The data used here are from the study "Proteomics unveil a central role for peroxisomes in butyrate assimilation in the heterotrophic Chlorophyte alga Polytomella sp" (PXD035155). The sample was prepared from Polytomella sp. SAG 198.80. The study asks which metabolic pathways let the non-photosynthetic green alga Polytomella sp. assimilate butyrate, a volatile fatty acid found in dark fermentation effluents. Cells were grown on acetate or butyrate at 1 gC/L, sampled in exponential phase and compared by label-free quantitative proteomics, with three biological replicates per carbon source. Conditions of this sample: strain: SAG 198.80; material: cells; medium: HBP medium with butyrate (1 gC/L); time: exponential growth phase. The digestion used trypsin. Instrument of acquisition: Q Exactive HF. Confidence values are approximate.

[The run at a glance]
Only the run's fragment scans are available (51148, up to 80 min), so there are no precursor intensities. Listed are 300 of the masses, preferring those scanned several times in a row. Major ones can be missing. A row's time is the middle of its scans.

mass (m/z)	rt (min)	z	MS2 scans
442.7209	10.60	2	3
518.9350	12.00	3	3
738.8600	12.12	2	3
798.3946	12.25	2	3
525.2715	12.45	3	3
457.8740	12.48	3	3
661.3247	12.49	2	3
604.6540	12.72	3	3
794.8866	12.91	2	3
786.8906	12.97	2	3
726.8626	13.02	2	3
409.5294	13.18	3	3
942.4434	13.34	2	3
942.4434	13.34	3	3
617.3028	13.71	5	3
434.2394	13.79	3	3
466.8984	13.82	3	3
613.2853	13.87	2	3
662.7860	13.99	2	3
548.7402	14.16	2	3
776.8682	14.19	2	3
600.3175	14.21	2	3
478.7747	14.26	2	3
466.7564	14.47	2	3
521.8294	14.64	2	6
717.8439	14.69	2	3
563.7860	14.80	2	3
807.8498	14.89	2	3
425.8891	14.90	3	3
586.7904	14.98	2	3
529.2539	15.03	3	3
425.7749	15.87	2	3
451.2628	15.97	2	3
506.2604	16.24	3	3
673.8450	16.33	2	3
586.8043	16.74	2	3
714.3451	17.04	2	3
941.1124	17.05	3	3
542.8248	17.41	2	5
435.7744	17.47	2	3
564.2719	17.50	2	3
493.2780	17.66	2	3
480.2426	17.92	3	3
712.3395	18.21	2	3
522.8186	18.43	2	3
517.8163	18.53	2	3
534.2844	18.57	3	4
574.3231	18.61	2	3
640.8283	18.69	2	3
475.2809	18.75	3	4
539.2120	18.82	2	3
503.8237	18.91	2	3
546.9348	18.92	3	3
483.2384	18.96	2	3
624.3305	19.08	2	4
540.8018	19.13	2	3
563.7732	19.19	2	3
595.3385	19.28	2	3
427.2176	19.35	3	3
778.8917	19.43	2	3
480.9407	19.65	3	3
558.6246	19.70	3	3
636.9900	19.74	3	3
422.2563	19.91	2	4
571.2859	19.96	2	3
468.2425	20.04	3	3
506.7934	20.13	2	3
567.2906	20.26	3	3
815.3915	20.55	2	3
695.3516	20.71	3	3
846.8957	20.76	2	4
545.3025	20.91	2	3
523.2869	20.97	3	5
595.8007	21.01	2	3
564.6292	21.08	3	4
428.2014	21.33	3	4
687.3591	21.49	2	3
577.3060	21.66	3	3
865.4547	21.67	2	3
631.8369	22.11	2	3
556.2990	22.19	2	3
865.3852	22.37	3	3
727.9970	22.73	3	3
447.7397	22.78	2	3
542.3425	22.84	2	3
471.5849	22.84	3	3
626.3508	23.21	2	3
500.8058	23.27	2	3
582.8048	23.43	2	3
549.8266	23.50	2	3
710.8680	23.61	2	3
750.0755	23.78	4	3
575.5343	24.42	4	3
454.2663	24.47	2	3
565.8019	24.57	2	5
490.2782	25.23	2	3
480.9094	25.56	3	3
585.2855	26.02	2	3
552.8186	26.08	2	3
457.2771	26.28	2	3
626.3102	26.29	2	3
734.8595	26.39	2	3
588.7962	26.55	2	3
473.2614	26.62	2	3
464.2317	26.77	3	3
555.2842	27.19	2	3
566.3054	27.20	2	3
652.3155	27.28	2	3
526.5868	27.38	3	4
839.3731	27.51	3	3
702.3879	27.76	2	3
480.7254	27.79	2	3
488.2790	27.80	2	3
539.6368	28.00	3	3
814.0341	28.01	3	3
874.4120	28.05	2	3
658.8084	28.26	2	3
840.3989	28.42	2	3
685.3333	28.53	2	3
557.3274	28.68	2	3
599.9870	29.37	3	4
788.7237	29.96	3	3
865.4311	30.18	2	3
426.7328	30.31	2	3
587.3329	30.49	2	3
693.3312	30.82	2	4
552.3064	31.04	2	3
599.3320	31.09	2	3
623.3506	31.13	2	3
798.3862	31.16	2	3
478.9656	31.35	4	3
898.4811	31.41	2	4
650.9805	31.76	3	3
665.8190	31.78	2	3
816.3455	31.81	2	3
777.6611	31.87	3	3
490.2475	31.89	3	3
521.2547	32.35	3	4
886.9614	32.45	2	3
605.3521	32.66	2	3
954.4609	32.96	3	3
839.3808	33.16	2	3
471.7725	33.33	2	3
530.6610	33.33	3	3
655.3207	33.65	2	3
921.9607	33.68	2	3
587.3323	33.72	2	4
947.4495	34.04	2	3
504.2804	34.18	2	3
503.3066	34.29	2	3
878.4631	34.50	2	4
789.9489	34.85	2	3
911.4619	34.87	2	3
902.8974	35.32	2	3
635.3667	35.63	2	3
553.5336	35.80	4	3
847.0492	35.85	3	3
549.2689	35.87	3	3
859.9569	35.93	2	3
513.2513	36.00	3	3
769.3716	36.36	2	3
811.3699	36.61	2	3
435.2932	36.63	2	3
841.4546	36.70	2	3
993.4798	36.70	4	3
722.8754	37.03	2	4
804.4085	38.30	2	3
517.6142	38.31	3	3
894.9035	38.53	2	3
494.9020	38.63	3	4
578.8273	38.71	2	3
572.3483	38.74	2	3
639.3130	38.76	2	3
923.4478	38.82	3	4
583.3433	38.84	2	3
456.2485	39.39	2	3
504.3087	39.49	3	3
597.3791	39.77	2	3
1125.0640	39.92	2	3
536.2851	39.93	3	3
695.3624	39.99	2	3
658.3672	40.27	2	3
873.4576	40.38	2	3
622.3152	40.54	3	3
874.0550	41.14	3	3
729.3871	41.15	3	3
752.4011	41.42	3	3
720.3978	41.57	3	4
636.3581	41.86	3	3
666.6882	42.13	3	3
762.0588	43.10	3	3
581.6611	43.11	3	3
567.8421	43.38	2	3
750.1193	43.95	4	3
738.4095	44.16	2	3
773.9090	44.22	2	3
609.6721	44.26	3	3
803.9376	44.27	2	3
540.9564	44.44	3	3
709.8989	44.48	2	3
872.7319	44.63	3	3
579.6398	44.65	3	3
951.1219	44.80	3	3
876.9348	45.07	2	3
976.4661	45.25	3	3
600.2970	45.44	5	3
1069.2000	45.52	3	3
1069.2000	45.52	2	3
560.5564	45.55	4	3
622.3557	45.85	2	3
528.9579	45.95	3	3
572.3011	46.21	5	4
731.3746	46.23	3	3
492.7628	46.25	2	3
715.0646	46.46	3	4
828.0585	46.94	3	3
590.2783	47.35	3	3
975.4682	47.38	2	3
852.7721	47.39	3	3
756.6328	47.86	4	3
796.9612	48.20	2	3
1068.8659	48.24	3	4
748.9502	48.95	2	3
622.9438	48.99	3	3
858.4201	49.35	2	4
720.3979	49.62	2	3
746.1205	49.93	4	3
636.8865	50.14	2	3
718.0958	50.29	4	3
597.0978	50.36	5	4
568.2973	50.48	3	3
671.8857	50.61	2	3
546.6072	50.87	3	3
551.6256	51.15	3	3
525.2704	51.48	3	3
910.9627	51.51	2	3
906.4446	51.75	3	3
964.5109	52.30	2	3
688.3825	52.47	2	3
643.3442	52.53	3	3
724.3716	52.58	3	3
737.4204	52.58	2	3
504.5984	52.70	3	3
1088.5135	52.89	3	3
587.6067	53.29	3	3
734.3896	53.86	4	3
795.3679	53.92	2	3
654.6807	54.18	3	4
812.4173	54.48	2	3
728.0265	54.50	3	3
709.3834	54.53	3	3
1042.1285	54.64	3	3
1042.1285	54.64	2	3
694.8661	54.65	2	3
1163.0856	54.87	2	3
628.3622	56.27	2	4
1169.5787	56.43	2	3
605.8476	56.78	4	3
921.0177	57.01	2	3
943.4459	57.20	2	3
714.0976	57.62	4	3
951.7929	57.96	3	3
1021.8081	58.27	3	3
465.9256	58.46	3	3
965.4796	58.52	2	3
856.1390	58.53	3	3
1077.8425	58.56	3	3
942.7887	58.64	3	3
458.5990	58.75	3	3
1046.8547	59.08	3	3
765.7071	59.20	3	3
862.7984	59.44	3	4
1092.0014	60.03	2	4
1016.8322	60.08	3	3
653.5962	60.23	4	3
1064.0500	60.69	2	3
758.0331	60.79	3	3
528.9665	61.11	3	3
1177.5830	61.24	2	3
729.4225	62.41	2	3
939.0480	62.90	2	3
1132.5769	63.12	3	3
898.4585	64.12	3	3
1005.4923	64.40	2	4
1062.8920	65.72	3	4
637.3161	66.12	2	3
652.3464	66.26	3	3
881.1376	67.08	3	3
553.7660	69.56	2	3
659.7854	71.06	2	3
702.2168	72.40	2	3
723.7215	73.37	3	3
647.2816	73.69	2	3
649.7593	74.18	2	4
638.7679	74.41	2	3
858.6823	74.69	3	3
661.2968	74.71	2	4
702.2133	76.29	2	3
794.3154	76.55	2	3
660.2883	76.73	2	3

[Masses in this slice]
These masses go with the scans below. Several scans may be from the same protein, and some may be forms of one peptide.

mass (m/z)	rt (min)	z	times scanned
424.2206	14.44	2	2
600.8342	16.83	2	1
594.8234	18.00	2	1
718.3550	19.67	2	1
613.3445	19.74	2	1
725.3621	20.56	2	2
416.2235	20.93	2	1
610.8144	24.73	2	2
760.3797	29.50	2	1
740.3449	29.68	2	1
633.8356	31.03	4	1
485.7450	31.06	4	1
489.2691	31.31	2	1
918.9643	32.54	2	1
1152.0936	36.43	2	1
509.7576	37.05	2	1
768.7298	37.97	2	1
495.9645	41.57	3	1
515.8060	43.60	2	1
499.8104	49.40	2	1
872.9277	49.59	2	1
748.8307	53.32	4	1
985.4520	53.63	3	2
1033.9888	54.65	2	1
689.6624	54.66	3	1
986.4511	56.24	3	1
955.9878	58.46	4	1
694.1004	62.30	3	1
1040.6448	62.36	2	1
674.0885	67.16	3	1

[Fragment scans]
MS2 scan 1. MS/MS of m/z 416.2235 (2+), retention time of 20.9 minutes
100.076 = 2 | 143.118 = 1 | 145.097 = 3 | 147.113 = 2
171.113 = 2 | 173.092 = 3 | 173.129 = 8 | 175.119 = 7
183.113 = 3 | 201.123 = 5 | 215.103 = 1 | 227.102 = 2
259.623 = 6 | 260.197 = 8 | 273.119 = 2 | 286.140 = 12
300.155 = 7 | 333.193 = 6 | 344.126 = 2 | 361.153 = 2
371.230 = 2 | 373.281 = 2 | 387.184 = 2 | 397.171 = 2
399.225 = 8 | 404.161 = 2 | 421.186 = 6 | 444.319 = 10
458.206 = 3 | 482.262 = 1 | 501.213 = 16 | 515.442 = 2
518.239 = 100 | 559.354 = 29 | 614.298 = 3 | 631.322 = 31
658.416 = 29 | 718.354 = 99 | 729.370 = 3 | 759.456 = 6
Fragment ions: 173.13 a2 | 175.12 y1 | 183.11 b2-H2O | 201.12 b2 | 259.62 y4++ | 273.12 y2-NH3 | 344.13 PMD internal | 404.16 y3-NH3 | 421.19 y3 | 501.21 y4-NH3 | 518.24 y4 | 614.30 y5-NH3 | 631.32 y5 | 718.35 y6
Peptide call: ISLPMDR [99%]
Protein: RRM domain-containing protein (PPAR00522_LOCUS21286, A0A7S0VK70, Polytomella parva)

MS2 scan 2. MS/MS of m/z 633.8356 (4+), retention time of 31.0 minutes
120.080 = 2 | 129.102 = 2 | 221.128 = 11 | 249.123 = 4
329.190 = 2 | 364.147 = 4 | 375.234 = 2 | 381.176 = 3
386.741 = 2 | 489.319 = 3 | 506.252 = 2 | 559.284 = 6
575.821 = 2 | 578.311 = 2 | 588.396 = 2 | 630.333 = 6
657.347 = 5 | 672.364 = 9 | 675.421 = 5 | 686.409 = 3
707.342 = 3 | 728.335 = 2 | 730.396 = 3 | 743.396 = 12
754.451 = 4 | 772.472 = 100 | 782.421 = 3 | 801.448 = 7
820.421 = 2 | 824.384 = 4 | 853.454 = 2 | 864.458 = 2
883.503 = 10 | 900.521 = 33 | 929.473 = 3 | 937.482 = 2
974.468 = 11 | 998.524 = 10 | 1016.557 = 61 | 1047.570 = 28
Fragment ions: 120.08 imm(F) | 129.10 y1-H2O | 686.41 y6 | 730.40 y14++ | 743.40 b16++ | 801.45 y7 | 883.50 y8-NH3 | 900.52 y8 | 974.47 b10 | 1047.57 y9
Peptide call: TKAGELSGTEVAGGNIFVDLNSKPK [90%]
Protein: RRM domain-containing protein (PPAR00522_LOCUS21286, A0A7S0VK70, Polytomella parva)

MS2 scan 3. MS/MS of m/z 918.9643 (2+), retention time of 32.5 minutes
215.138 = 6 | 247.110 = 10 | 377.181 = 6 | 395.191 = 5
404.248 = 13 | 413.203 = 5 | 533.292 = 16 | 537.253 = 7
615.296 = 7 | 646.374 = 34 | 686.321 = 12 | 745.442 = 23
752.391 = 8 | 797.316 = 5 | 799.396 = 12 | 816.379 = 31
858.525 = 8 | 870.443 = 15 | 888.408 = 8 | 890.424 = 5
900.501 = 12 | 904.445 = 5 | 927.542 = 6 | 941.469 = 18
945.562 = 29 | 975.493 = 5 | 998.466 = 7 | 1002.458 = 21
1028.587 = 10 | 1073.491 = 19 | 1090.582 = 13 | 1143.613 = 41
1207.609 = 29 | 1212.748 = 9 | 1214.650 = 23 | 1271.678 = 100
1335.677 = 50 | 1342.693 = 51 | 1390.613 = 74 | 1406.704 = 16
Fragment ions: 537.25 b10++ | 816.38 b8 | 1002.46 b9 | 1073.49 b10 | 1390.61 b13
Peptide call: REGDSTAVWATTDLALK selected as M+3 [35%]
Protein: UDP-glucose 4-epimerase (PPAR00522_LOCUS15270, A0A7S0YIF0, Polytomella parva), if the peptide is right

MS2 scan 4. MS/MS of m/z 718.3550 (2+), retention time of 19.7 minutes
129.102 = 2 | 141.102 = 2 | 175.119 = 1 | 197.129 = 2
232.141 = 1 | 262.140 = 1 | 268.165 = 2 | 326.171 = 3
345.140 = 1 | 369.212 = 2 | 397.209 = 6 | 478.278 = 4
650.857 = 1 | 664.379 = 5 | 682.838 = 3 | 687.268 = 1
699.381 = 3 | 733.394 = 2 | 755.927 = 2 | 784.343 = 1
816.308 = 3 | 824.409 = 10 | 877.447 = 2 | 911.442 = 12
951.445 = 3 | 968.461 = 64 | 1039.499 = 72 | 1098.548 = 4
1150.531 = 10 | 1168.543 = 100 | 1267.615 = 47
Fragment ions: 141.10 a2 | 175.12 y1 | 197.13 PV internal | 232.14 y2 | 268.17 b3 | 326.17 PVE internal | 345.14 EAGS internal | 369.21 a4 | 397.21 b4 | 478.28 y4 | 664.38 y6 | 682.84 y13++ | 824.41 y7 | 911.44 y8 | 951.45 y9-NH3 | 968.46 y9 | 1039.50 y10 | 1150.53 y11-H2O | 1168.54 y11 | 1267.62 y12
Peptide call: APVEAGSC[Carbamidomethyl]SVFVGR [99%]
Protein: RRM domain-containing protein (PPAR00522_LOCUS21286, A0A7S0VK70, Polytomella parva)

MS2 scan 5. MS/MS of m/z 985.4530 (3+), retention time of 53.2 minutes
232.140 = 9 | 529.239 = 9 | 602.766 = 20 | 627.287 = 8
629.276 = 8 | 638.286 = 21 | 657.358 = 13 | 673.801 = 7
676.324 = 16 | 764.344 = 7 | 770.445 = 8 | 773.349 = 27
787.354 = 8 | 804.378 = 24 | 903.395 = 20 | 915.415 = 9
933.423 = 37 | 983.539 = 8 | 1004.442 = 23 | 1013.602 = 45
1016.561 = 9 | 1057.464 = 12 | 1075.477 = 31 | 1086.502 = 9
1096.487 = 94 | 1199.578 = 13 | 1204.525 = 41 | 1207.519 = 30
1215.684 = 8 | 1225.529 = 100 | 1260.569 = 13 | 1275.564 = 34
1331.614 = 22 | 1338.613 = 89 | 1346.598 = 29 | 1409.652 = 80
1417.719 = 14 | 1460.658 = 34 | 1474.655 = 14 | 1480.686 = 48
Fragment ions: 232.14 y2 | 529.24 b10-H2O++ | 602.77 b11++ | 627.29 b6 | 629.28 b12-H2O++ | 638.29 b12++ | 673.80 b13++ | 676.32 y6 | 764.34 b15-H2O++ | 773.35 b15++ | 787.35 y7-NH3 | 804.38 y7 | 903.40 b8 | 915.42 y8-H2O | 933.42 y8 | 1004.44 b9 | 1057.46 b10-H2O | 1075.48 b10 | 1096.49 y9 | 1204.53 b11 | 1207.52 y10-H2O | 1225.53 y10 | 1275.56 b12 | 1338.61 y11 | 1346.60 b13 | 1409.65 y12 | 1474.66 b14 | 1480.69 y13
Peptide call: GFGHIDFETAEAAQAALEYEQSELDGR [99%]
Protein: RRM domain-containing protein (PPAR00522_LOCUS21286, A0A7S0VK70, Polytomella parva)

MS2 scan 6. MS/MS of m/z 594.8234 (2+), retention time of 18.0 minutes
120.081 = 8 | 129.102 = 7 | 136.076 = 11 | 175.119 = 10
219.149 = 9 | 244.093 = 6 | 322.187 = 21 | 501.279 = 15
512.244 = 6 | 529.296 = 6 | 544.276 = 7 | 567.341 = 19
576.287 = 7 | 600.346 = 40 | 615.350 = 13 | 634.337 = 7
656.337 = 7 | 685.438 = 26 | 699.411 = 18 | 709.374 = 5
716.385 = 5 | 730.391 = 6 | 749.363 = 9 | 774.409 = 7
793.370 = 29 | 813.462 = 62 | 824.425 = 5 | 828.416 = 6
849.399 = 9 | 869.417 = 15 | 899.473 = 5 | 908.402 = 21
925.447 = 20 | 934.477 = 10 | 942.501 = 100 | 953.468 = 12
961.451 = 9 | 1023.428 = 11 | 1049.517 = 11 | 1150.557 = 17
Fragment ions: 120.08 imm(F) | 175.12 y1 | 219.15 a2 | 244.09 EN internal | 501.28 y4 | 600.35 y5 | 699.41 y6 | 813.46 y7 | 942.50 y8
Peptide call: VFENVVTQPR [99%]
Protein: Sulfate-binding protein (PPAR00522_LOCUS17177, A0A7S0VE21, Polytomella parva)

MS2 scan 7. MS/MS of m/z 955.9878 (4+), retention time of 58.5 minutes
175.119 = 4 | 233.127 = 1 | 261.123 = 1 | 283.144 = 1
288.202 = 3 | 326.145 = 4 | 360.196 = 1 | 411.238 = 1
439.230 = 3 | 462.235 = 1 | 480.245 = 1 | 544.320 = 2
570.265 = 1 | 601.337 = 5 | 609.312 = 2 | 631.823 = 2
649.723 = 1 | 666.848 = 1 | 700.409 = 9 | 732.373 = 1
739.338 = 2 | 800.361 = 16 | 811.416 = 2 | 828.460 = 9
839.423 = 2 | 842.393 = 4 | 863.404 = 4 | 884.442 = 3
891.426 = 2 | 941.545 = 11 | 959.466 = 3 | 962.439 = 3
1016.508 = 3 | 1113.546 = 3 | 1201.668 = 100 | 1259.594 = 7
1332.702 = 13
Fragment ions: 175.12 y1 | 233.13 PY-CO internal | 261.12 PY internal | 283.14 a2 | 326.15 PNN internal | 360.20 y3 | 439.23 IPNN internal | 462.24 YIQG internal | 544.32 y5 | 570.27 PNNLM internal | 601.34 y11++ | 666.85 y12++ | 700.41 y7 | 828.46 y8 | 842.39 b16++ | 941.55 y9 | 1016.51 b20-H2O++ | 1201.67 y11 | 1332.70 y12
Peptide call: YFNPIGAHPSGEIGENPVGIPNNLMPYIQGVALGQR selected as M+1 [75%]; YFNPIGAHPSGEIGENPVGIPN[Deamidated]NLMPYIQGVALGQR [5%]
The 1 Da shift has two readings: isotope or deamidation.
Protein: UDP-glucose 4-epimerase (PPAR00522_LOCUS15270, A0A7S0YIF0, Polytomella parva), if the peptide is right

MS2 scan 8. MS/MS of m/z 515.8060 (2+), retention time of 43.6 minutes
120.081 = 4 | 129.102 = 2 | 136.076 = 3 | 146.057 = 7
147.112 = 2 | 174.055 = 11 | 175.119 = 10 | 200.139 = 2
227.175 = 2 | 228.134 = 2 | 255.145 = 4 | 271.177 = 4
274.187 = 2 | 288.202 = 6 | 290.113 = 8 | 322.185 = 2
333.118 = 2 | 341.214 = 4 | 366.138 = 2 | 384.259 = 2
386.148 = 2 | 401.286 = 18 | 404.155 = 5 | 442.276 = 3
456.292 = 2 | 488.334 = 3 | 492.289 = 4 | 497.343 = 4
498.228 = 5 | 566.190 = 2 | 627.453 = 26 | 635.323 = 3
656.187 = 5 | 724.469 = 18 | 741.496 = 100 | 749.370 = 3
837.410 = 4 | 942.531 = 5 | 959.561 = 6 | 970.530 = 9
Fragment ions: 175.12 y1 | 200.14 NI-CO internal | 227.18 IL internal | 228.13 NI internal | 271.18 y2-NH3 | 288.20 y2 | 290.11 b2 | 333.12 W[Dioxidation]N internal | 384.26 y3-NH3 | 386.15 b3-H2O | 401.29 y3 | 404.16 b3 | 497.34 y4-NH3 | 627.45 y5 | 724.47 y6-NH3 | 741.50 y6 | 942.53 y7-NH3 | 959.56 y7
Peptide call: AW[Dioxidation]NILLLR [90%]
Protein: UDP-glucose 4-epimerase (PPAR00522_LOCUS15270, A0A7S0YIF0, Polytomella parva)

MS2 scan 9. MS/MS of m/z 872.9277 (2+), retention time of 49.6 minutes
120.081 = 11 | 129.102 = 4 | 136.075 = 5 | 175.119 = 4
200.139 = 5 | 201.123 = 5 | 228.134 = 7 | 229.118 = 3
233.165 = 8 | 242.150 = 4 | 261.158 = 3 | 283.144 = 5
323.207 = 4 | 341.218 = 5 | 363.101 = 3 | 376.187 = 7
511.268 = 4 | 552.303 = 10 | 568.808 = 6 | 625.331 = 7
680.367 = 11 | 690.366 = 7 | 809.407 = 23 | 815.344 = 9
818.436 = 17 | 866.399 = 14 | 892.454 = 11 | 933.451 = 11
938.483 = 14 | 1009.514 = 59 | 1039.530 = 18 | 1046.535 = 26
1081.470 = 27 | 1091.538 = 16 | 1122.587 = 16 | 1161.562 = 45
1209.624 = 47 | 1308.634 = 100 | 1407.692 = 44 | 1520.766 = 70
Fragment ions: 120.08 imm(F) | 129.10 y1-H2O | 136.08 imm(Y) | 233.17 a2 | 261.16 b2 | 376.19 b3 | 552.30 y4 | 680.37 y5 | 809.41 y6 | 1009.51 y8 | 1122.59 y9 | 1209.62 y10
Peptide call: LFDC[Carbamidomethyl]SLSLEQYLEK [99%]
Protein: Solanesyl diphosphate synthase (PPAR00522_LOCUS5736, A0A7S0YGP5, Polytomella parva)

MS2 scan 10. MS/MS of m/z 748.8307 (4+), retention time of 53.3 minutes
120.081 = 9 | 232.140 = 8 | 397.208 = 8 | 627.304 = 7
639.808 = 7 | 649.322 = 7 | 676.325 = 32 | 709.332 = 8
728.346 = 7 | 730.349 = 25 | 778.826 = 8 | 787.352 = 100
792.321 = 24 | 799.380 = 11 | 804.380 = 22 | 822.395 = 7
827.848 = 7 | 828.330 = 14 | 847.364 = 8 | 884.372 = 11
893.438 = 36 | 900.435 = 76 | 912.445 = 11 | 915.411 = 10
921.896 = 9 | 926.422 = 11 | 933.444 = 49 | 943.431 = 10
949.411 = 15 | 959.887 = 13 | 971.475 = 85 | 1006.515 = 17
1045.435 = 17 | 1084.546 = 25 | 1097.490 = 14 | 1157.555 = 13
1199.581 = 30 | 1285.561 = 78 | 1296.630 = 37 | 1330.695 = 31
Fragment ions: 120.08 imm(F) | 232.14 y2 | 676.33 y6 | 787.35 y7-NH3 | 792.32 b15++ | 804.38 y7 | 827.85 b16++ | 884.37 b17++ | 915.41 y8-H2O | 933.44 y8 | 1045.44 y19++
Peptide call: GFGHIDFETAEAAQAALEYEQSELDGR plus a calcium ion in place of two protons (+37.947 Da), site not determined [40%]
Protein: RRM domain-containing protein (PPAR00522_LOCUS21286, A0A7S0VK70, Polytomella parva), if the peptide is right

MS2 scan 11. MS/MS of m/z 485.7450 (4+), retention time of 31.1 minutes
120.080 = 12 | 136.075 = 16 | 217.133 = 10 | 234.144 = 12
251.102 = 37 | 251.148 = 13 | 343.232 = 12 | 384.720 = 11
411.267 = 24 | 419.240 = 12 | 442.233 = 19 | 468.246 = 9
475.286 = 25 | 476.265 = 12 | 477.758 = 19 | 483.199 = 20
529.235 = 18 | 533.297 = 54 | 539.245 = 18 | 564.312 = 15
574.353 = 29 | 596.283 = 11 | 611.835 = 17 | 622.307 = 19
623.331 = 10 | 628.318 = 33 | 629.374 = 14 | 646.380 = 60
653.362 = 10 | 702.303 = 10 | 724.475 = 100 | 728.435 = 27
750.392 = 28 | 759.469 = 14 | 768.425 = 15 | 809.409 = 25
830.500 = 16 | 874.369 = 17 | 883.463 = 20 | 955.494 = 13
Fragment ions: 136.08 imm(Y) | 234.14 y2 | 251.10 a2 | 384.72 y8++ | 468.25 y10-H2O++ | 475.29 y5 | 483.20 HVMD internal | 529.24 b4 | 574.35 y6 | 628.32 b5 | 768.43 y8 | 874.37 b7
Peptide call: DYIHVMDLANGHVAAVSK [90%]
Protein: UDP-glucose 4-epimerase (PPAR00522_LOCUS15270, A0A7S0YIF0, Polytomella parva)

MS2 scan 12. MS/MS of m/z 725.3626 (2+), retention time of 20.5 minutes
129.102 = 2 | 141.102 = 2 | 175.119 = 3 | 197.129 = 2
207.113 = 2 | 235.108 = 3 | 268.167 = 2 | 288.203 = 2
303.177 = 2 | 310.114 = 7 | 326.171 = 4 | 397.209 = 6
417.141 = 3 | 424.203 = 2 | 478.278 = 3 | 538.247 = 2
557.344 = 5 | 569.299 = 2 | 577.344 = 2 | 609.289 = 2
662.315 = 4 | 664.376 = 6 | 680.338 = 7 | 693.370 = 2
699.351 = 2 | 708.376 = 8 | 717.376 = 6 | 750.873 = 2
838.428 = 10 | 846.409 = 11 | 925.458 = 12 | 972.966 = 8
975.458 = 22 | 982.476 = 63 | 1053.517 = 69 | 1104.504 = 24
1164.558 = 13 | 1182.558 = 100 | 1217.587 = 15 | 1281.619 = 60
Compared with scan 4, this peptide measures about 14.02 Da heavier. The peaks in common include scan 4's b3, b4, y1, y4 and y6. Shifted by that mass: that scan's y7 to 838.43, y8 to 925.46, y9 to 982.48, y10 to 1053.52, y11 to 1182.56.
Fragment ions: 141.10 a2 | 175.12 y1 | 197.13 PV internal | 268.17 b3 | 326.17 PVE internal | 397.21 b4 | 478.28 y4 | 577.34 y5 | 664.38 y6 | 838.43 y7 | 925.46 y8 | 982.48 y9 | 1053.52 y10 | 1164.56 y11-H2O | 1182.56 y11 | 1281.62 y12
Peptide call: APVEAGSC[Propionamide]SVFVGR [90%]
Protein: RRM domain-containing protein (PPAR00522_LOCUS21286, A0A7S0VK70, Polytomella parva)

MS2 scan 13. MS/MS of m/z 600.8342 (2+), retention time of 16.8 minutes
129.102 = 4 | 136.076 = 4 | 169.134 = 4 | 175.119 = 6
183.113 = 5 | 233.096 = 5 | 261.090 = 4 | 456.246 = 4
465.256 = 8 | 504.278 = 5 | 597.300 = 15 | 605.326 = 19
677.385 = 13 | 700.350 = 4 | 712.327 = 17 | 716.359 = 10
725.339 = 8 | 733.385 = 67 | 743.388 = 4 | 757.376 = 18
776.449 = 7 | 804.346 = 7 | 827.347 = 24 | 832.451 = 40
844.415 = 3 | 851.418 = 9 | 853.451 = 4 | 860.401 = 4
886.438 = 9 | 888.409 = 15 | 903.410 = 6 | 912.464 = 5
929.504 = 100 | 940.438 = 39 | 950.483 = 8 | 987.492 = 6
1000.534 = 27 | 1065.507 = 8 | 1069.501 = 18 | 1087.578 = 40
Fragment ions: 175.12 y1 | 183.11 b2-H2O | 456.25 y8-H2O++ | 465.26 y8++ | 504.28 y4 | 605.33 y5 | 716.36 y6-NH3 | 733.39 y6 | 832.45 y7 | 929.50 y8 | 1000.53 y9 | 1087.58 y10
Peptide call: ISAPVQTSLER [99%]
Protein: Solanesyl diphosphate synthase (PPAR00522_LOCUS5736, A0A7S0YGP5, Polytomella parva)
Another precursor seems to contribute: MELDDTASYR (2+), giving 261.09 b2 | 597.30 y5 | 712.33 y6 | 827.35 y7 | 940.44 y8

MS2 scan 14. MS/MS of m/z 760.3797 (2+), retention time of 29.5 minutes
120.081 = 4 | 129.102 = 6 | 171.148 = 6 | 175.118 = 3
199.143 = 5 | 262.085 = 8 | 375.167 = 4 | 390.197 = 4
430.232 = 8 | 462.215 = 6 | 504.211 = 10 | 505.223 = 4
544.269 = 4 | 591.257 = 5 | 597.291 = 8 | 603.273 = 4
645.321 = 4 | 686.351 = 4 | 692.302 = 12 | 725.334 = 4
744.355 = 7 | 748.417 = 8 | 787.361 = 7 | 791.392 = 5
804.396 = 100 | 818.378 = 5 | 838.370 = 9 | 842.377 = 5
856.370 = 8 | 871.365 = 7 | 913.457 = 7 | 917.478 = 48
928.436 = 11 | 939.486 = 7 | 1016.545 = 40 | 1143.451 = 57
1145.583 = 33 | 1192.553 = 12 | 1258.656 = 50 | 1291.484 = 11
Fragment ions: 175.12 y1 | 262.09 b2 | 375.17 b3 | 430.23 y4 | 504.21 b4 | 603.27 b5 | 787.36 y7-NH3 | 804.40 y7 | 917.48 y8 | 1016.55 y9 | 1145.58 y10 | 1258.66 y11
Peptide call: TC[Carbamidomethyl]LEVLPNYSPAR [99%]
Protein: Solanesyl diphosphate synthase (PPAR00522_LOCUS5736, A0A7S0YGP5, Polytomella parva)

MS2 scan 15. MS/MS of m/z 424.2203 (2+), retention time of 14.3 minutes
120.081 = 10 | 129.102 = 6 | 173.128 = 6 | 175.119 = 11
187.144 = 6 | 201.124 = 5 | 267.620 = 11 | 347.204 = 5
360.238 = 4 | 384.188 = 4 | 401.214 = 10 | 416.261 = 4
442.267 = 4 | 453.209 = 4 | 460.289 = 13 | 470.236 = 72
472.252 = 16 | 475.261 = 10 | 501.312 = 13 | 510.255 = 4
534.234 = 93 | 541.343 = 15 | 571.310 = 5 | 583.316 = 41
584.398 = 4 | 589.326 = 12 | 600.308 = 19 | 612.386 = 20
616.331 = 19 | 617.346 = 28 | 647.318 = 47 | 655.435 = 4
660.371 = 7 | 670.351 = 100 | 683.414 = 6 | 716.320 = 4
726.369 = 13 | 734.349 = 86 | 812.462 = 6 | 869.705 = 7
Relative to scan 1, this peptide measures about 15.99 Da heavier. Recurring here: that scan's b2 and y1. Shifted by that mass, divided by the ion's charge: that scan's y4 to 534.23, y4++ to 267.62, y5 to 647.32, y6 to 734.35.
Fragment ions: 173.13 a2 | 175.12 y1 | 201.12 b2 | 267.62 y4++ | 470.24 y4-CH4SO | 534.23 y4 | 583.32 y5-CH4SO | 647.32 y5 | 670.35 y6-CH4SO | 734.35 y6
Peptide call: ISLPM[Oxidation]DR [95%]
Protein: RRM domain-containing protein (PPAR00522_LOCUS21286, A0A7S0VK70, Polytomella parva)

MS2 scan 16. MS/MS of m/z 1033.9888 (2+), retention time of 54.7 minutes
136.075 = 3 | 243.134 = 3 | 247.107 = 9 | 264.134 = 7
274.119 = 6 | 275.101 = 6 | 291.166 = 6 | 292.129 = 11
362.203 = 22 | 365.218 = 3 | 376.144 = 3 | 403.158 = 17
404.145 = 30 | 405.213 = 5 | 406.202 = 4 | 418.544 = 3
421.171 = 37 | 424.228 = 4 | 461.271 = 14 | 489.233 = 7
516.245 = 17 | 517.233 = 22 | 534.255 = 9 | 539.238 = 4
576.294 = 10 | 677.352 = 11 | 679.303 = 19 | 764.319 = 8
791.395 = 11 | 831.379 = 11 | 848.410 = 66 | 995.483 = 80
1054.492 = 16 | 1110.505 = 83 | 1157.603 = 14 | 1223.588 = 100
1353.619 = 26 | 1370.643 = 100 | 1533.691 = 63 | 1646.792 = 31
Fragment ions: 136.08 imm(Y) | 243.13 EL internal | 264.13 a2 | 274.12 b2-H2O | 275.10 b2-NH3 | 291.17 y3 | 292.13 b2 | 362.20 y4 | 403.16 b3-H2O | 404.15 b3-NH3 | 421.17 b3 | 461.27 y5 | 489.23 y10-H2O++ | 516.25 b4-H2O | 517.23 b4-NH3 | 534.26 b4 | 576.29 y6 | 677.35 y7 | 679.30 b5-H2O | 791.40 y8 | 831.38 y9-NH3 | 848.41 y9 | 995.48 y10 | 1054.49 b8-H2O | 1110.51 y11 | 1223.59 y12 | 1353.62 y13-NH3 | 1646.79 y15
Peptide call: QYELYFLDFGNTDVAGSK [99%]
Protein: Tudor domain-containing protein (PPAR00522_LOCUS8100, A0A7S0UTR3, Polytomella parva)

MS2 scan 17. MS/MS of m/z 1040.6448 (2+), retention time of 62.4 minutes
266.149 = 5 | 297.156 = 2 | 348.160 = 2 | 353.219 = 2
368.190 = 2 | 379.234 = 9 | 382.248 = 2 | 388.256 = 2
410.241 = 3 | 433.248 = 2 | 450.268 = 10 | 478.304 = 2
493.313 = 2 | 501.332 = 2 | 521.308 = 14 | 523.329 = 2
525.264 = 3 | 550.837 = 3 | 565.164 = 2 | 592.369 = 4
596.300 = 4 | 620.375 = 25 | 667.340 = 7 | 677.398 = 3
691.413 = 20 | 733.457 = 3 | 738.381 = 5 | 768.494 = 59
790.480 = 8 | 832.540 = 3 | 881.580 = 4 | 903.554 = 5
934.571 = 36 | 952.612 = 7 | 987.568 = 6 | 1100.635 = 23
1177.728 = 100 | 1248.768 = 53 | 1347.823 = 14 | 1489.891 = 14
Fragment ions: 266.15 PPA internal | 297.16 APQ internal | 353.22 PALA internal | 368.19 APQA internal | 379.23 LPPA internal | 388.26 y4 | 410.24 PQAI internal | 450.27 PPALA internal | 478.30 b5 | 501.33 y5 | 521.31 PPALAA internal | 733.46 b8 | 768.49 y8 | 832.54 b9 | 881.58 y9 | 903.55 b10 | 934.57 y20++ | 952.61 y10 | 1177.73 y12 | 1248.77 y13 | 1347.82 y14 | 1489.89 y16
Peptide call: VLPPALAAVAPQAIPVALAGLK [99%]
Protein: Tudor domain-containing protein (PPAR00522_LOCUS8100, A0A7S0UTR3, Polytomella parva)

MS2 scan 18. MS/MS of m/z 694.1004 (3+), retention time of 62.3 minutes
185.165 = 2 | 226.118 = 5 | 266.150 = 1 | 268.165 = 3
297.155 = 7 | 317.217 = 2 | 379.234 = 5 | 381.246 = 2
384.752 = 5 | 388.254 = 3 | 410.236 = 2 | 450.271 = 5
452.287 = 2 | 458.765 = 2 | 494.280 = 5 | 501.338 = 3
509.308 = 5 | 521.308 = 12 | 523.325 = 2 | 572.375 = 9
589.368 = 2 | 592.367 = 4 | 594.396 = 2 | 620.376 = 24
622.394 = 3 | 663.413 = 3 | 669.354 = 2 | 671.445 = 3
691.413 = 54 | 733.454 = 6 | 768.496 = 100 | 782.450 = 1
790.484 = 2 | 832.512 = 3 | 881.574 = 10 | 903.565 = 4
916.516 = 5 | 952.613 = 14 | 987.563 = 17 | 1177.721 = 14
The same neutral mass as scan 17, in a different charge state and at about the same time. Recurring here: that scan's b8, b10, y4, y5, y8, y9, y10 and y12.
Fragment ions: 185.17 a2 | 226.12 PQ internal | 266.15 PPA internal | 268.17 VAP internal | 297.16 APQ internal | 317.22 y3 | 379.23 LPPA internal | 381.25 AIPV internal | 384.75 y8++ | 388.25 y4 | 410.24 PQAI internal | 450.27 PPALA internal | 452.29 PVALA internal | 501.34 y5 | 509.31 PVALAG internal | 521.31 PPALAA internal | 523.33 PALAAV internal | 572.38 y6 | 589.37 y12++ | 671.45 y7 | 733.45 b8 | 768.50 y8 | 881.57 y9 | 903.57 b10 | 952.61 y10 | 1177.72 y12
Peptide call: VLPPALAAVAPQAIPVALAGLK [90%]
Protein: Tudor domain-containing protein (PPAR00522_LOCUS8100, A0A7S0UTR3, Polytomella parva)

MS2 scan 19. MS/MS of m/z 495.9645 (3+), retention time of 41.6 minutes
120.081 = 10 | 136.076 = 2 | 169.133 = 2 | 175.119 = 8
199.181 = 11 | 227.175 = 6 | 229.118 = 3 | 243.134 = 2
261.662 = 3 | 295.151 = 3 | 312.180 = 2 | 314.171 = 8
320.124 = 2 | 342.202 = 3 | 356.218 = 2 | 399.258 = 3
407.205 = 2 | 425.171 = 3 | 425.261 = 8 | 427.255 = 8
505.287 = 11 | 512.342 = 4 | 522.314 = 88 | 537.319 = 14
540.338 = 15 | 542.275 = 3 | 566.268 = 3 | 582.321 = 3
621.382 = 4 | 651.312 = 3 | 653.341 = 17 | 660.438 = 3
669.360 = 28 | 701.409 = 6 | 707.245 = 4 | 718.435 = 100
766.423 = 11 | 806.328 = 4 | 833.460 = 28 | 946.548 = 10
Fragment ions: 175.12 y1 | 199.18 a2 | 227.18 b2 | 229.12 ID internal | 243.13 LE internal | 261.66 y4++ | 295.15 y2-NH3 | 312.18 y2 | 314.17 LEA internal | 342.20 LID internal | 356.22 b3 | 399.26 a4 | 425.26 y3 | 427.26 b4 | 505.29 y4-NH3 | 512.34 a5 | 522.31 y4 | 540.34 b5 | 621.38 y5 | 701.41 y6-NH3 | 718.44 y6 | 833.46 y7 | 946.55 y8
Peptide call: LLEALIDPVPLHR [99%]
Protein: SNU114 homolog (PPAR00522_LOCUS5421, A0A7S0YGH6, Polytomella parva)

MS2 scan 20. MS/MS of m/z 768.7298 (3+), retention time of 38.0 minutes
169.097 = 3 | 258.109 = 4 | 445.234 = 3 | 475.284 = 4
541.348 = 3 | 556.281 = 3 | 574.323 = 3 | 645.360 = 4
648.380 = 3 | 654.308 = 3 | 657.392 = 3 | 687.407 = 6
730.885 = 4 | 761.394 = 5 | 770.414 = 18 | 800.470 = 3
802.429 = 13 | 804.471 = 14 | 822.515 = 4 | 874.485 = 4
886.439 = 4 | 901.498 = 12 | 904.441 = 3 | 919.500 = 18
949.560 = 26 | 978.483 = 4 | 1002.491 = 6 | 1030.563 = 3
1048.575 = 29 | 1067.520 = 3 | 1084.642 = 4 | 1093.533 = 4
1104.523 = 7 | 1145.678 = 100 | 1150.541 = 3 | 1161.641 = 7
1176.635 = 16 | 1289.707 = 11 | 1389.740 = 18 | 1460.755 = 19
Fragment ions: 258.11 b3 | 574.32 y5 | 687.41 y6 | 730.89 y14++ | 802.43 y7 | 901.50 y8 | 1030.56 y9-H2O | 1048.58 y9 | 1161.64 y10 | 1389.74 y13 | 1460.76 y14
Peptide call: AGELSGTEVAGGNIFVDLN[Deamidated]SKPK [75%]
Protein: RRM domain-containing protein (PPAR00522_LOCUS21286, A0A7S0VK70, Polytomella parva), if the peptide is right

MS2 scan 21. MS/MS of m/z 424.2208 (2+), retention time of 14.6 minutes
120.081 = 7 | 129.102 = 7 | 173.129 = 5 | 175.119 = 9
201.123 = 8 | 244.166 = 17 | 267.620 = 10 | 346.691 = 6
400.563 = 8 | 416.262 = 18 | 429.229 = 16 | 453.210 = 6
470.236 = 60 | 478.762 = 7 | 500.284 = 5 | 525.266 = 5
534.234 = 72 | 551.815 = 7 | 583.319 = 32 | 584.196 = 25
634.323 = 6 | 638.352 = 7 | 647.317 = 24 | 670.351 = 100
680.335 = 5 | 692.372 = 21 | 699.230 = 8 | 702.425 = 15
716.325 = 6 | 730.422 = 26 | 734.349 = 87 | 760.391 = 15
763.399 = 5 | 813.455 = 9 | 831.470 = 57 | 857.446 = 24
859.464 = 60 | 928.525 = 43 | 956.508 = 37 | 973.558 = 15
Same precursor as scan 15 and at about the same time. Recurring here: that scan's b2, y1, y4, y4++, y5 and y6.
Fragment ions: 173.13 a2 | 175.12 y1 | 201.12 b2 | 267.62 y4++ | 470.24 y4-CH4SO | 534.23 y4 | 583.32 y5-CH4SO | 647.32 y5 | 670.35 y6-CH4SO | 734.35 y6
Peptide call: ISLPM[Oxidation]DR [95%]
Protein: RRM domain-containing protein (PPAR00522_LOCUS21286, A0A7S0VK70, Polytomella parva)

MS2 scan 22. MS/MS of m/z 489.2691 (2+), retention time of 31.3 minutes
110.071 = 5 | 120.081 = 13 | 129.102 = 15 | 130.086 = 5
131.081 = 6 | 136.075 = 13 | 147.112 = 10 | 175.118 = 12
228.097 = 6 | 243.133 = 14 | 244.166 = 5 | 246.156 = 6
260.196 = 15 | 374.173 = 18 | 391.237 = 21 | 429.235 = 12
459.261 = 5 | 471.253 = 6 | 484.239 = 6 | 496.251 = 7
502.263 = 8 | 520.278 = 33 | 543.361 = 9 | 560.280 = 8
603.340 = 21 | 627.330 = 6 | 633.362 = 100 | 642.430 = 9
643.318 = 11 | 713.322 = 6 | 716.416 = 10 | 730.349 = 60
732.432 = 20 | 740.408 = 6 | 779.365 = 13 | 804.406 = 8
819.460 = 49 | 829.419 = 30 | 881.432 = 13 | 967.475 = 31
Fragment ions: 129.10 y1-H2O | 130.09 y1-NH3 | 131.08 a2 | 147.11 y1 | 228.10 b3-H2O | 243.13 LE internal | 260.20 y2 | 374.17 LEM internal | 391.24 y3 | 429.24 SVLE internal | 502.26 y4-H2O | 520.28 y4 | 633.36 y5 | 732.43 y6 | 819.46 y7
Peptide call: GTSVLEMIK [99%]
Protein: UDP-glucose 4-epimerase (PPAR00522_LOCUS15270, A0A7S0YIF0, Polytomella parva)

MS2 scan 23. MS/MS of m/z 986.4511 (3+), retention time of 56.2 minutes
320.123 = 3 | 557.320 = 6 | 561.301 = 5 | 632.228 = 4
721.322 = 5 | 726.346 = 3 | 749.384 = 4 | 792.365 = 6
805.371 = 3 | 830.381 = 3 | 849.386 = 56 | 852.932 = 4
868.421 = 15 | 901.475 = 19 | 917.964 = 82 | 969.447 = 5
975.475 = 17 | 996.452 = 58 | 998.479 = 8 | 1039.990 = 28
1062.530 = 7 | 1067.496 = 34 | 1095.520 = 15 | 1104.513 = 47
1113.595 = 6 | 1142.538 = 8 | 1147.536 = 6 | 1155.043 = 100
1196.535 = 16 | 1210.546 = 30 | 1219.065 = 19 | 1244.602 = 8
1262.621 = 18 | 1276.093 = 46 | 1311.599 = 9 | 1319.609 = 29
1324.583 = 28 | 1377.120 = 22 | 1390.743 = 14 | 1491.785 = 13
Fragment ions: 320.12 b3 | 561.30 y5 | 632.23 b6-NH3 | 721.32 y6 | 792.37 y7 | 849.39 y8 | 868.42 y16++ | 917.96 y17++ | 975.48 y18++ | 996.45 y9 | 1039.99 y19++ | 1067.50 y10 | 1095.52 y20-H2O++ | 1104.51 y20++ | 1155.04 y21++ | 1196.54 y11 | 1210.55 y22-NH3++ | 1219.07 y22++ | 1276.09 y23++ | 1319.61 y24++ | 1324.58 y12 | 1377.12 y25++
Peptide call: GFDSNQTEEDVRAALQEAFGAC[Carbamidomethyl]GEVTR [99%]
Protein: RRM domain-containing protein (PPAR00522_LOCUS21286, A0A7S0VK70, Polytomella parva)

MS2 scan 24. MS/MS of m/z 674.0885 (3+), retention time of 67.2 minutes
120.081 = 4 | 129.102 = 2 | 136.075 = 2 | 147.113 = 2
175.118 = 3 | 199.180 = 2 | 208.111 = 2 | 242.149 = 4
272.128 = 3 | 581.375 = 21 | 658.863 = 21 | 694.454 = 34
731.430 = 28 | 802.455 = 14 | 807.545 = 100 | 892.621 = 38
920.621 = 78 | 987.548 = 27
Fragment ions: 129.10 y1-H2O | 147.11 y1 | 175.12 b3-H2O++ | 581.38 b5 | 694.45 b6 | 731.43 y7 | 802.46 y8 | 807.55 b7 | 920.62 b8 | 987.55 y10
Peptide call: IRPTIILLIGQATAELLGK [90%]
Protein: Solanesyl diphosphate synthase (PPAR00522_LOCUS5736, A0A7S0YGP5, Polytomella parva)

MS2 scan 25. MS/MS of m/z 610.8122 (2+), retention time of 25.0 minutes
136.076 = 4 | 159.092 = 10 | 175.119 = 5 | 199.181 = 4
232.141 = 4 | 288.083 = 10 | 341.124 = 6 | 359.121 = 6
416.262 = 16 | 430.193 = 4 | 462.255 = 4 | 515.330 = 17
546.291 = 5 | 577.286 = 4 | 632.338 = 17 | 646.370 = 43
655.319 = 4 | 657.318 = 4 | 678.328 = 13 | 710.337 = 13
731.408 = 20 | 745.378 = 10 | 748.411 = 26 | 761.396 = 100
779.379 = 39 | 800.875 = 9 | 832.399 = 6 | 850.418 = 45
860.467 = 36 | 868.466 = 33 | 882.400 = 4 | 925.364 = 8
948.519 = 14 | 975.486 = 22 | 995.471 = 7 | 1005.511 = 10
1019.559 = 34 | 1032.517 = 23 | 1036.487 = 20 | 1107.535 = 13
Fragment ions: 159.09 imm(W) | 462.26 y4 | 577.29 y5 | 678.33 y6 | 779.38 y7 | 832.40 y8-H2O | 850.42 y8 | 1036.49 y9 | 1107.54 y10
Peptide call: LAWATTDDSLK [99%]
Protein: RRM domain-containing protein (PPAR00522_LOCUS21286, A0A7S0VK70, Polytomella parva)

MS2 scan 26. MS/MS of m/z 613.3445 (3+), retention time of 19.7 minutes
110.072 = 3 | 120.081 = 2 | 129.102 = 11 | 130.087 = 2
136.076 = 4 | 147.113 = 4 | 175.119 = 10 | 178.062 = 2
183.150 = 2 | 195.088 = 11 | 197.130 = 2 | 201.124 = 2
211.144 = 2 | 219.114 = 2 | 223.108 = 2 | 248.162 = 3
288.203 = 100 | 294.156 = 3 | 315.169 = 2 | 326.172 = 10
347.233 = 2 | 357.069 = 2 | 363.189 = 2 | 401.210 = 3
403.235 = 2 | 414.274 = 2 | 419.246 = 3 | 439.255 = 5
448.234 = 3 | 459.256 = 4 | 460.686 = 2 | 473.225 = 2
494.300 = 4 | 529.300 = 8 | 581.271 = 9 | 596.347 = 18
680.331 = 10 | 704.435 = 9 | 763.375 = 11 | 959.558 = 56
Fragment ions: 110.07 imm(H) | 120.08 imm(F) | 129.10 y1-H2O | 130.09 y1-NH3 | 147.11 y1 | 195.09 b2 | 294.16 b3 | 347.23 y3 | 448.23 b5-H2O | 494.30 y4 | 581.27 b6 | 680.33 b7 | 704.44 y6 | 959.56 y9
Peptide call: GHVTADVAKPGTPIFTVK [99%]
Protein: SNU114 homolog (PPAR00522_LOCUS5421, A0A7S0YGH6, Polytomella parva)

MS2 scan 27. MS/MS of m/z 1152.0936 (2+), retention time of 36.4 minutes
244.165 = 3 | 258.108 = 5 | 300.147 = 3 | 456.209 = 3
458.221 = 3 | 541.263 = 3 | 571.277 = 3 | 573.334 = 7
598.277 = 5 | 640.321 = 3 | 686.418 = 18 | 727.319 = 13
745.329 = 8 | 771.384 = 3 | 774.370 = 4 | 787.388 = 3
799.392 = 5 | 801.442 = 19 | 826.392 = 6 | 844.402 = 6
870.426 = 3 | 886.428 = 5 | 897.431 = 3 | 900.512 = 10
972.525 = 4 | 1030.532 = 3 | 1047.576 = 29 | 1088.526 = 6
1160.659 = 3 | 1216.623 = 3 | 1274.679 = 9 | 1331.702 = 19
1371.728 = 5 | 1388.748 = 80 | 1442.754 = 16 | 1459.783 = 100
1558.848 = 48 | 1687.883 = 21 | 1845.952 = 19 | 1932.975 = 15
Relative to scan 2, the neutral mass is about 229.14 Da lighter. Recurring here: scan 2's y6, y7, y8 and y9. Moved by the same mass: scan 2's b10 to 745.33 (b8 here).
Fragment ions: 244.17 y2 | 258.11 b3 | 458.22 b5 | 573.33 y5 | 598.28 b7-H2O | 686.42 y6 | 727.32 b8-H2O | 745.33 b8 | 801.44 y7 | 826.39 b9-H2O | 844.40 b9 | 897.43 b10-H2O | 900.51 y8 | 1047.58 y9 | 1160.66 y10 | 1371.73 y13-NH3 | 1388.75 y13 | 1442.75 y14-NH3 | 1459.78 y14 | 1558.85 y15 | 1687.88 y16 | 1845.95 y18 | 1932.98 y19
Peptide call: AGELSGTEVAGGNIFVDLNSKPK [99%]
Protein: RRM domain-containing protein (PPAR00522_LOCUS21286, A0A7S0VK70, Polytomella parva)

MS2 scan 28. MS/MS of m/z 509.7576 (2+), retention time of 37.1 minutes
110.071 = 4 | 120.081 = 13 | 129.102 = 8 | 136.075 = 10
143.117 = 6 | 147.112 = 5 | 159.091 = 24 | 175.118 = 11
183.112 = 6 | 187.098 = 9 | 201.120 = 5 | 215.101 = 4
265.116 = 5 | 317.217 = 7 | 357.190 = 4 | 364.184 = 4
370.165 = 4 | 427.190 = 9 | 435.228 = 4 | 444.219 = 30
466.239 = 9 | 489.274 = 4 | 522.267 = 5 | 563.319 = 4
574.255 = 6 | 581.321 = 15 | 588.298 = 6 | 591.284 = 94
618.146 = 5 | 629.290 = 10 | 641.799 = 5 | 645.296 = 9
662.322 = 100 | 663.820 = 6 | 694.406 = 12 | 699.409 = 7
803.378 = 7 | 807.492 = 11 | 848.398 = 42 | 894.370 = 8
Fragment ions: 120.08 imm(F) | 143.12 a2 | 159.09 imm(W) | 175.12 y1 | 357.19 b3 | 370.17 y3-NH3 | 427.19 y4-NH3 | 444.22 y4 | 574.26 y5-NH3 | 591.28 y5 | 645.30 y6-NH3 | 662.32 y6 | 848.40 y7
Peptide call: GLWAFGPDR [99%]
Protein: SNU114 homolog (PPAR00522_LOCUS5421, A0A7S0YGH6, Polytomella parva)

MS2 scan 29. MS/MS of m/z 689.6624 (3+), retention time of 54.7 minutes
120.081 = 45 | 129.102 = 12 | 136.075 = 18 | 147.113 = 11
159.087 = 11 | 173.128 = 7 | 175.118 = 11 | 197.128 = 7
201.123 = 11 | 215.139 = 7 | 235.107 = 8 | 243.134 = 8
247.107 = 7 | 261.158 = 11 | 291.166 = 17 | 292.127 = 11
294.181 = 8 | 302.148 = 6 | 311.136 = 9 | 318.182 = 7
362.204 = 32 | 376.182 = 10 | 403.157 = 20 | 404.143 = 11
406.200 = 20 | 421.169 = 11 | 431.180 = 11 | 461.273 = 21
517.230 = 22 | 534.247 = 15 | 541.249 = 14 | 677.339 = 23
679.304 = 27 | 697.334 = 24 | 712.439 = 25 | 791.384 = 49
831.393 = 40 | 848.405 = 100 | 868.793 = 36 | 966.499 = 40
Same neutral mass as scan 16, in a different charge state and at about the same time. Shared peaks include that scan's b3, b4, y3, y4, y5, y7, y8 and y9.
Fragment ions: 120.08 imm(F) | 129.10 y1-H2O | 136.08 imm(Y) | 147.11 y1 | 215.14 EL-CO internal | 243.13 EL internal | 261.16 FL internal | 291.17 y3 | 292.13 b2 | 311.14 YF internal | 362.20 y4 | 376.18 FLD internal | 403.16 b3-H2O | 404.14 b3-NH3 | 421.17 b3 | 461.27 y5 | 517.23 b4-NH3 | 534.25 b4 | 677.34 y7 | 679.30 b5-H2O | 791.38 y8 | 831.39 y9-NH3 | 848.41 y9
Peptide call: QYELYFLDFGNTDVAGSK [99%]
Protein: Tudor domain-containing protein (PPAR00522_LOCUS8100, A0A7S0UTR3, Polytomella parva)

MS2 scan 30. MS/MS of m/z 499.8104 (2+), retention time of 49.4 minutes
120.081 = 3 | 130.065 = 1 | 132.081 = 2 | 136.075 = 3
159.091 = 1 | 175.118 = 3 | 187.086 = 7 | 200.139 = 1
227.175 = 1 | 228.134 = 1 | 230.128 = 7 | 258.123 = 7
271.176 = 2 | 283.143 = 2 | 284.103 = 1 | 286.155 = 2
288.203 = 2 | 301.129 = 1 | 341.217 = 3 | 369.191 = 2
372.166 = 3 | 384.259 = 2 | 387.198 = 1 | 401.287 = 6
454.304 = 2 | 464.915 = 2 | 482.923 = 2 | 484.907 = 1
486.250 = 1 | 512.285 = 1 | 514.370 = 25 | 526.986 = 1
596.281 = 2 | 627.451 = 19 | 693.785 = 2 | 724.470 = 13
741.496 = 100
Against scan 8, the neutral mass is about 31.99 Da lighter. The peaks in common include that scan's y1, y2, y3, y5 and y6. Shifted by that mass: scan 8's b2 to 258.12, b3 to 372.17.
Fragment ions: 159.09 imm(W) | 175.12 y1 | 200.14 NI-CO internal | 227.18 IL internal | 228.13 NI internal | 230.13 a2 | 258.12 b2 | 271.18 y2-NH3 | 288.20 y2 | 301.13 WN internal | 341.22 NIL internal | 372.17 b3 | 384.26 y3-NH3 | 401.29 y3 | 454.30 NILL internal | 514.37 y4 | 627.45 y5 | 724.47 y6-NH3 | 741.50 y6
Peptide call: AWNILLLR [99%]
Protein: UDP-glucose 4-epimerase (PPAR00522_LOCUS15270, A0A7S0YIF0, Polytomella parva)

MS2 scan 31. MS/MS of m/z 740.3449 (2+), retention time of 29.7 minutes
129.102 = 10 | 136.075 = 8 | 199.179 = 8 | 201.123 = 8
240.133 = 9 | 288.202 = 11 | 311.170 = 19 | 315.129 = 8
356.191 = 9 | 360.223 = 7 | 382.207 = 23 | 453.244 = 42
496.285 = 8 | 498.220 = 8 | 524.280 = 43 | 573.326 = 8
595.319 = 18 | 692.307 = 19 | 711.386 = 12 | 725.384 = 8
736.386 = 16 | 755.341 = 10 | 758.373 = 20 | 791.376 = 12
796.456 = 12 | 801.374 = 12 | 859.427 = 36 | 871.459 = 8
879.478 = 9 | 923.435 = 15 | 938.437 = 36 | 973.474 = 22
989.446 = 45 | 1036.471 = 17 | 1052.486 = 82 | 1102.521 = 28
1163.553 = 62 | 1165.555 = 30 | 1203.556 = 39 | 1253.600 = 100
Fragment ions: 288.20 y2 | 315.13 b3 | 356.19 QIN internal | 692.31 y5 | 791.38 y6 | 938.44 y7 | 1052.49 y8 | 1165.56 y9
Peptide call: ADQINFVEC[Carbamidomethyl]DIR [99%]
Protein: UDP-glucose 4-epimerase (PPAR00522_LOCUS15270, A0A7S0YIF0, Polytomella parva)

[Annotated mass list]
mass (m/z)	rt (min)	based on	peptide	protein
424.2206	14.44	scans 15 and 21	ISLPM[Oxidation]DR	RRM domain-containing protein (A0A7S0VK70)
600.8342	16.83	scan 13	ISAPVQTSLER	Solanesyl diphosphate synthase (A0A7S0YGP5)
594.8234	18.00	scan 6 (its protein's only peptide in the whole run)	VFENVVTQPR	Sulfate-binding protein (A0A7S0VE21) (rests on one peptide)
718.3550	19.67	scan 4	APVEAGSC[Carbamidomethyl]SVFVGR	RRM domain-containing protein (A0A7S0VK70)
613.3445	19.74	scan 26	GHVTADVAKPGTPIFTVK	SNU114 homolog (A0A7S0YGH6)
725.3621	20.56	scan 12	APVEAGSC[Propionamide]SVFVGR	RRM domain-containing protein (A0A7S0VK70)
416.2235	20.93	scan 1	ISLPMDR	RRM domain-containing protein (A0A7S0VK70)
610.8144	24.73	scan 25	LAWATTDDSLK	RRM domain-containing protein (A0A7S0VK70)
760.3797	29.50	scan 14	TC[Carbamidomethyl]LEVLPNYSPAR	Solanesyl diphosphate synthase (A0A7S0YGP5)
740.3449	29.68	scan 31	ADQINFVEC[Carbamidomethyl]DIR	UDP-glucose 4-epimerase (A0A7S0YIF0)
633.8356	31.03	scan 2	TKAGELSGTEVAGGNIFVDLNSKPK	RRM domain-containing protein (A0A7S0VK70)
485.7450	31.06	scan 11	DYIHVMDLANGHVAAVSK	UDP-glucose 4-epimerase (A0A7S0YIF0)
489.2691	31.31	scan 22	GTSVLEMIK	UDP-glucose 4-epimerase (A0A7S0YIF0)
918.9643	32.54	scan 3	REGDSTAVWATTDLALK selected as M+3 (only a guess)	UDP-glucose 4-epimerase (A0A7S0YIF0), if the peptide is right
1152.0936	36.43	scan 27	AGELSGTEVAGGNIFVDLNSKPK	RRM domain-containing protein (A0A7S0VK70)
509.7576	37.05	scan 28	GLWAFGPDR	SNU114 homolog (A0A7S0YGH6)
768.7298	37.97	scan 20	AGELSGTEVAGGNIFVDLN[Deamidated]SKPK (uncertain)	RRM domain-containing protein (A0A7S0VK70), if the peptide is right
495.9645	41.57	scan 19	LLEALIDPVPLHR	SNU114 homolog (A0A7S0YGH6)
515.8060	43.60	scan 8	AW[Dioxidation]NILLLR	UDP-glucose 4-epimerase (A0A7S0YIF0)
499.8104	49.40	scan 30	AWNILLLR	UDP-glucose 4-epimerase (A0A7S0YIF0)
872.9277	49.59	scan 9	LFDC[Carbamidomethyl]SLSLEQYLEK	Solanesyl diphosphate synthase (A0A7S0YGP5)
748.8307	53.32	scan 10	GFGHIDFETAEAAQAALEYEQSELDGR, carrying a calcium ion in place of two protons (+37.947 Da) at an undetermined site (only a guess)	RRM domain-containing protein (A0A7S0VK70), if the peptide is right
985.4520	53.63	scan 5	GFGHIDFETAEAAQAALEYEQSELDGR	RRM domain-containing protein (A0A7S0VK70)
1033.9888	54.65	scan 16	QYELYFLDFGNTDVAGSK	Tudor domain-containing protein (A0A7S0UTR3)
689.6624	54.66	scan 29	QYELYFLDFGNTDVAGSK	Tudor domain-containing protein (A0A7S0UTR3)
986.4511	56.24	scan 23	GFDSNQTEEDVRAALQEAFGAC[Carbamidomethyl]GEVTR	RRM domain-containing protein (A0A7S0VK70)
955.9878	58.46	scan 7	YFNPIGAHPSGEIGENPVGIPNNLMPYIQGVALGQR selected as M+1 (uncertain)	UDP-glucose 4-epimerase (A0A7S0YIF0), if the peptide is right
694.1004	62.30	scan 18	VLPPALAAVAPQAIPVALAGLK	Tudor domain-containing protein (A0A7S0UTR3)
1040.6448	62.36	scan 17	VLPPALAAVAPQAIPVALAGLK	Tudor domain-containing protein (A0A7S0UTR3)
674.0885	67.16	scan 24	IRPTIILLIGQATAELLGK	Solanesyl diphosphate synthase (A0A7S0YGP5)

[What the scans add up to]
- Scans 1, 2, 4, 5, 12, 15, 21, 23, 25 and 27: 7 peptides of RRM domain-containing protein (PPAR00522_LOCUS21286, A0A7S0VK70, Polytomella parva). These scans cover residues 139-163, 188-214, 246-279 and 299-323 of its 363 residues. Scans 10 and 20 may belong here too.
- Scans 8, 11, 22, 30 and 31: 4 peptides of UDP-glucose 4-epimerase (PPAR00522_LOCUS15270, A0A7S0YIF0, Polytomella parva). These scans cover residues 58-69, 177-184, 240-257 and 280-288 of its 359 residues. Scans 3 and 7 may belong here too.
- Scans 9, 13, 14 and 24: 4 peptides of Solanesyl diphosphate synthase (PPAR00522_LOCUS5736, A0A7S0YGP5, Polytomella parva). These scans cover residues 112-122, 153-171, 268-281 and 411-423 of its 438 residues.
- Scans 16, 17, 18 and 29: 2 peptides of Tudor domain-containing protein (PPAR00522_LOCUS8100, A0A7S0UTR3, Polytomella parva). These scans cover residues 137-154 and 158-179 of its 261 residues.
- Scans 19, 26 and 28: 3 peptides of SNU114 homolog (PPAR00522_LOCUS5421, A0A7S0YGH6, Polytomella parva). These scans cover residues 315-323, 375-387 and 439-456 of its 554 residues.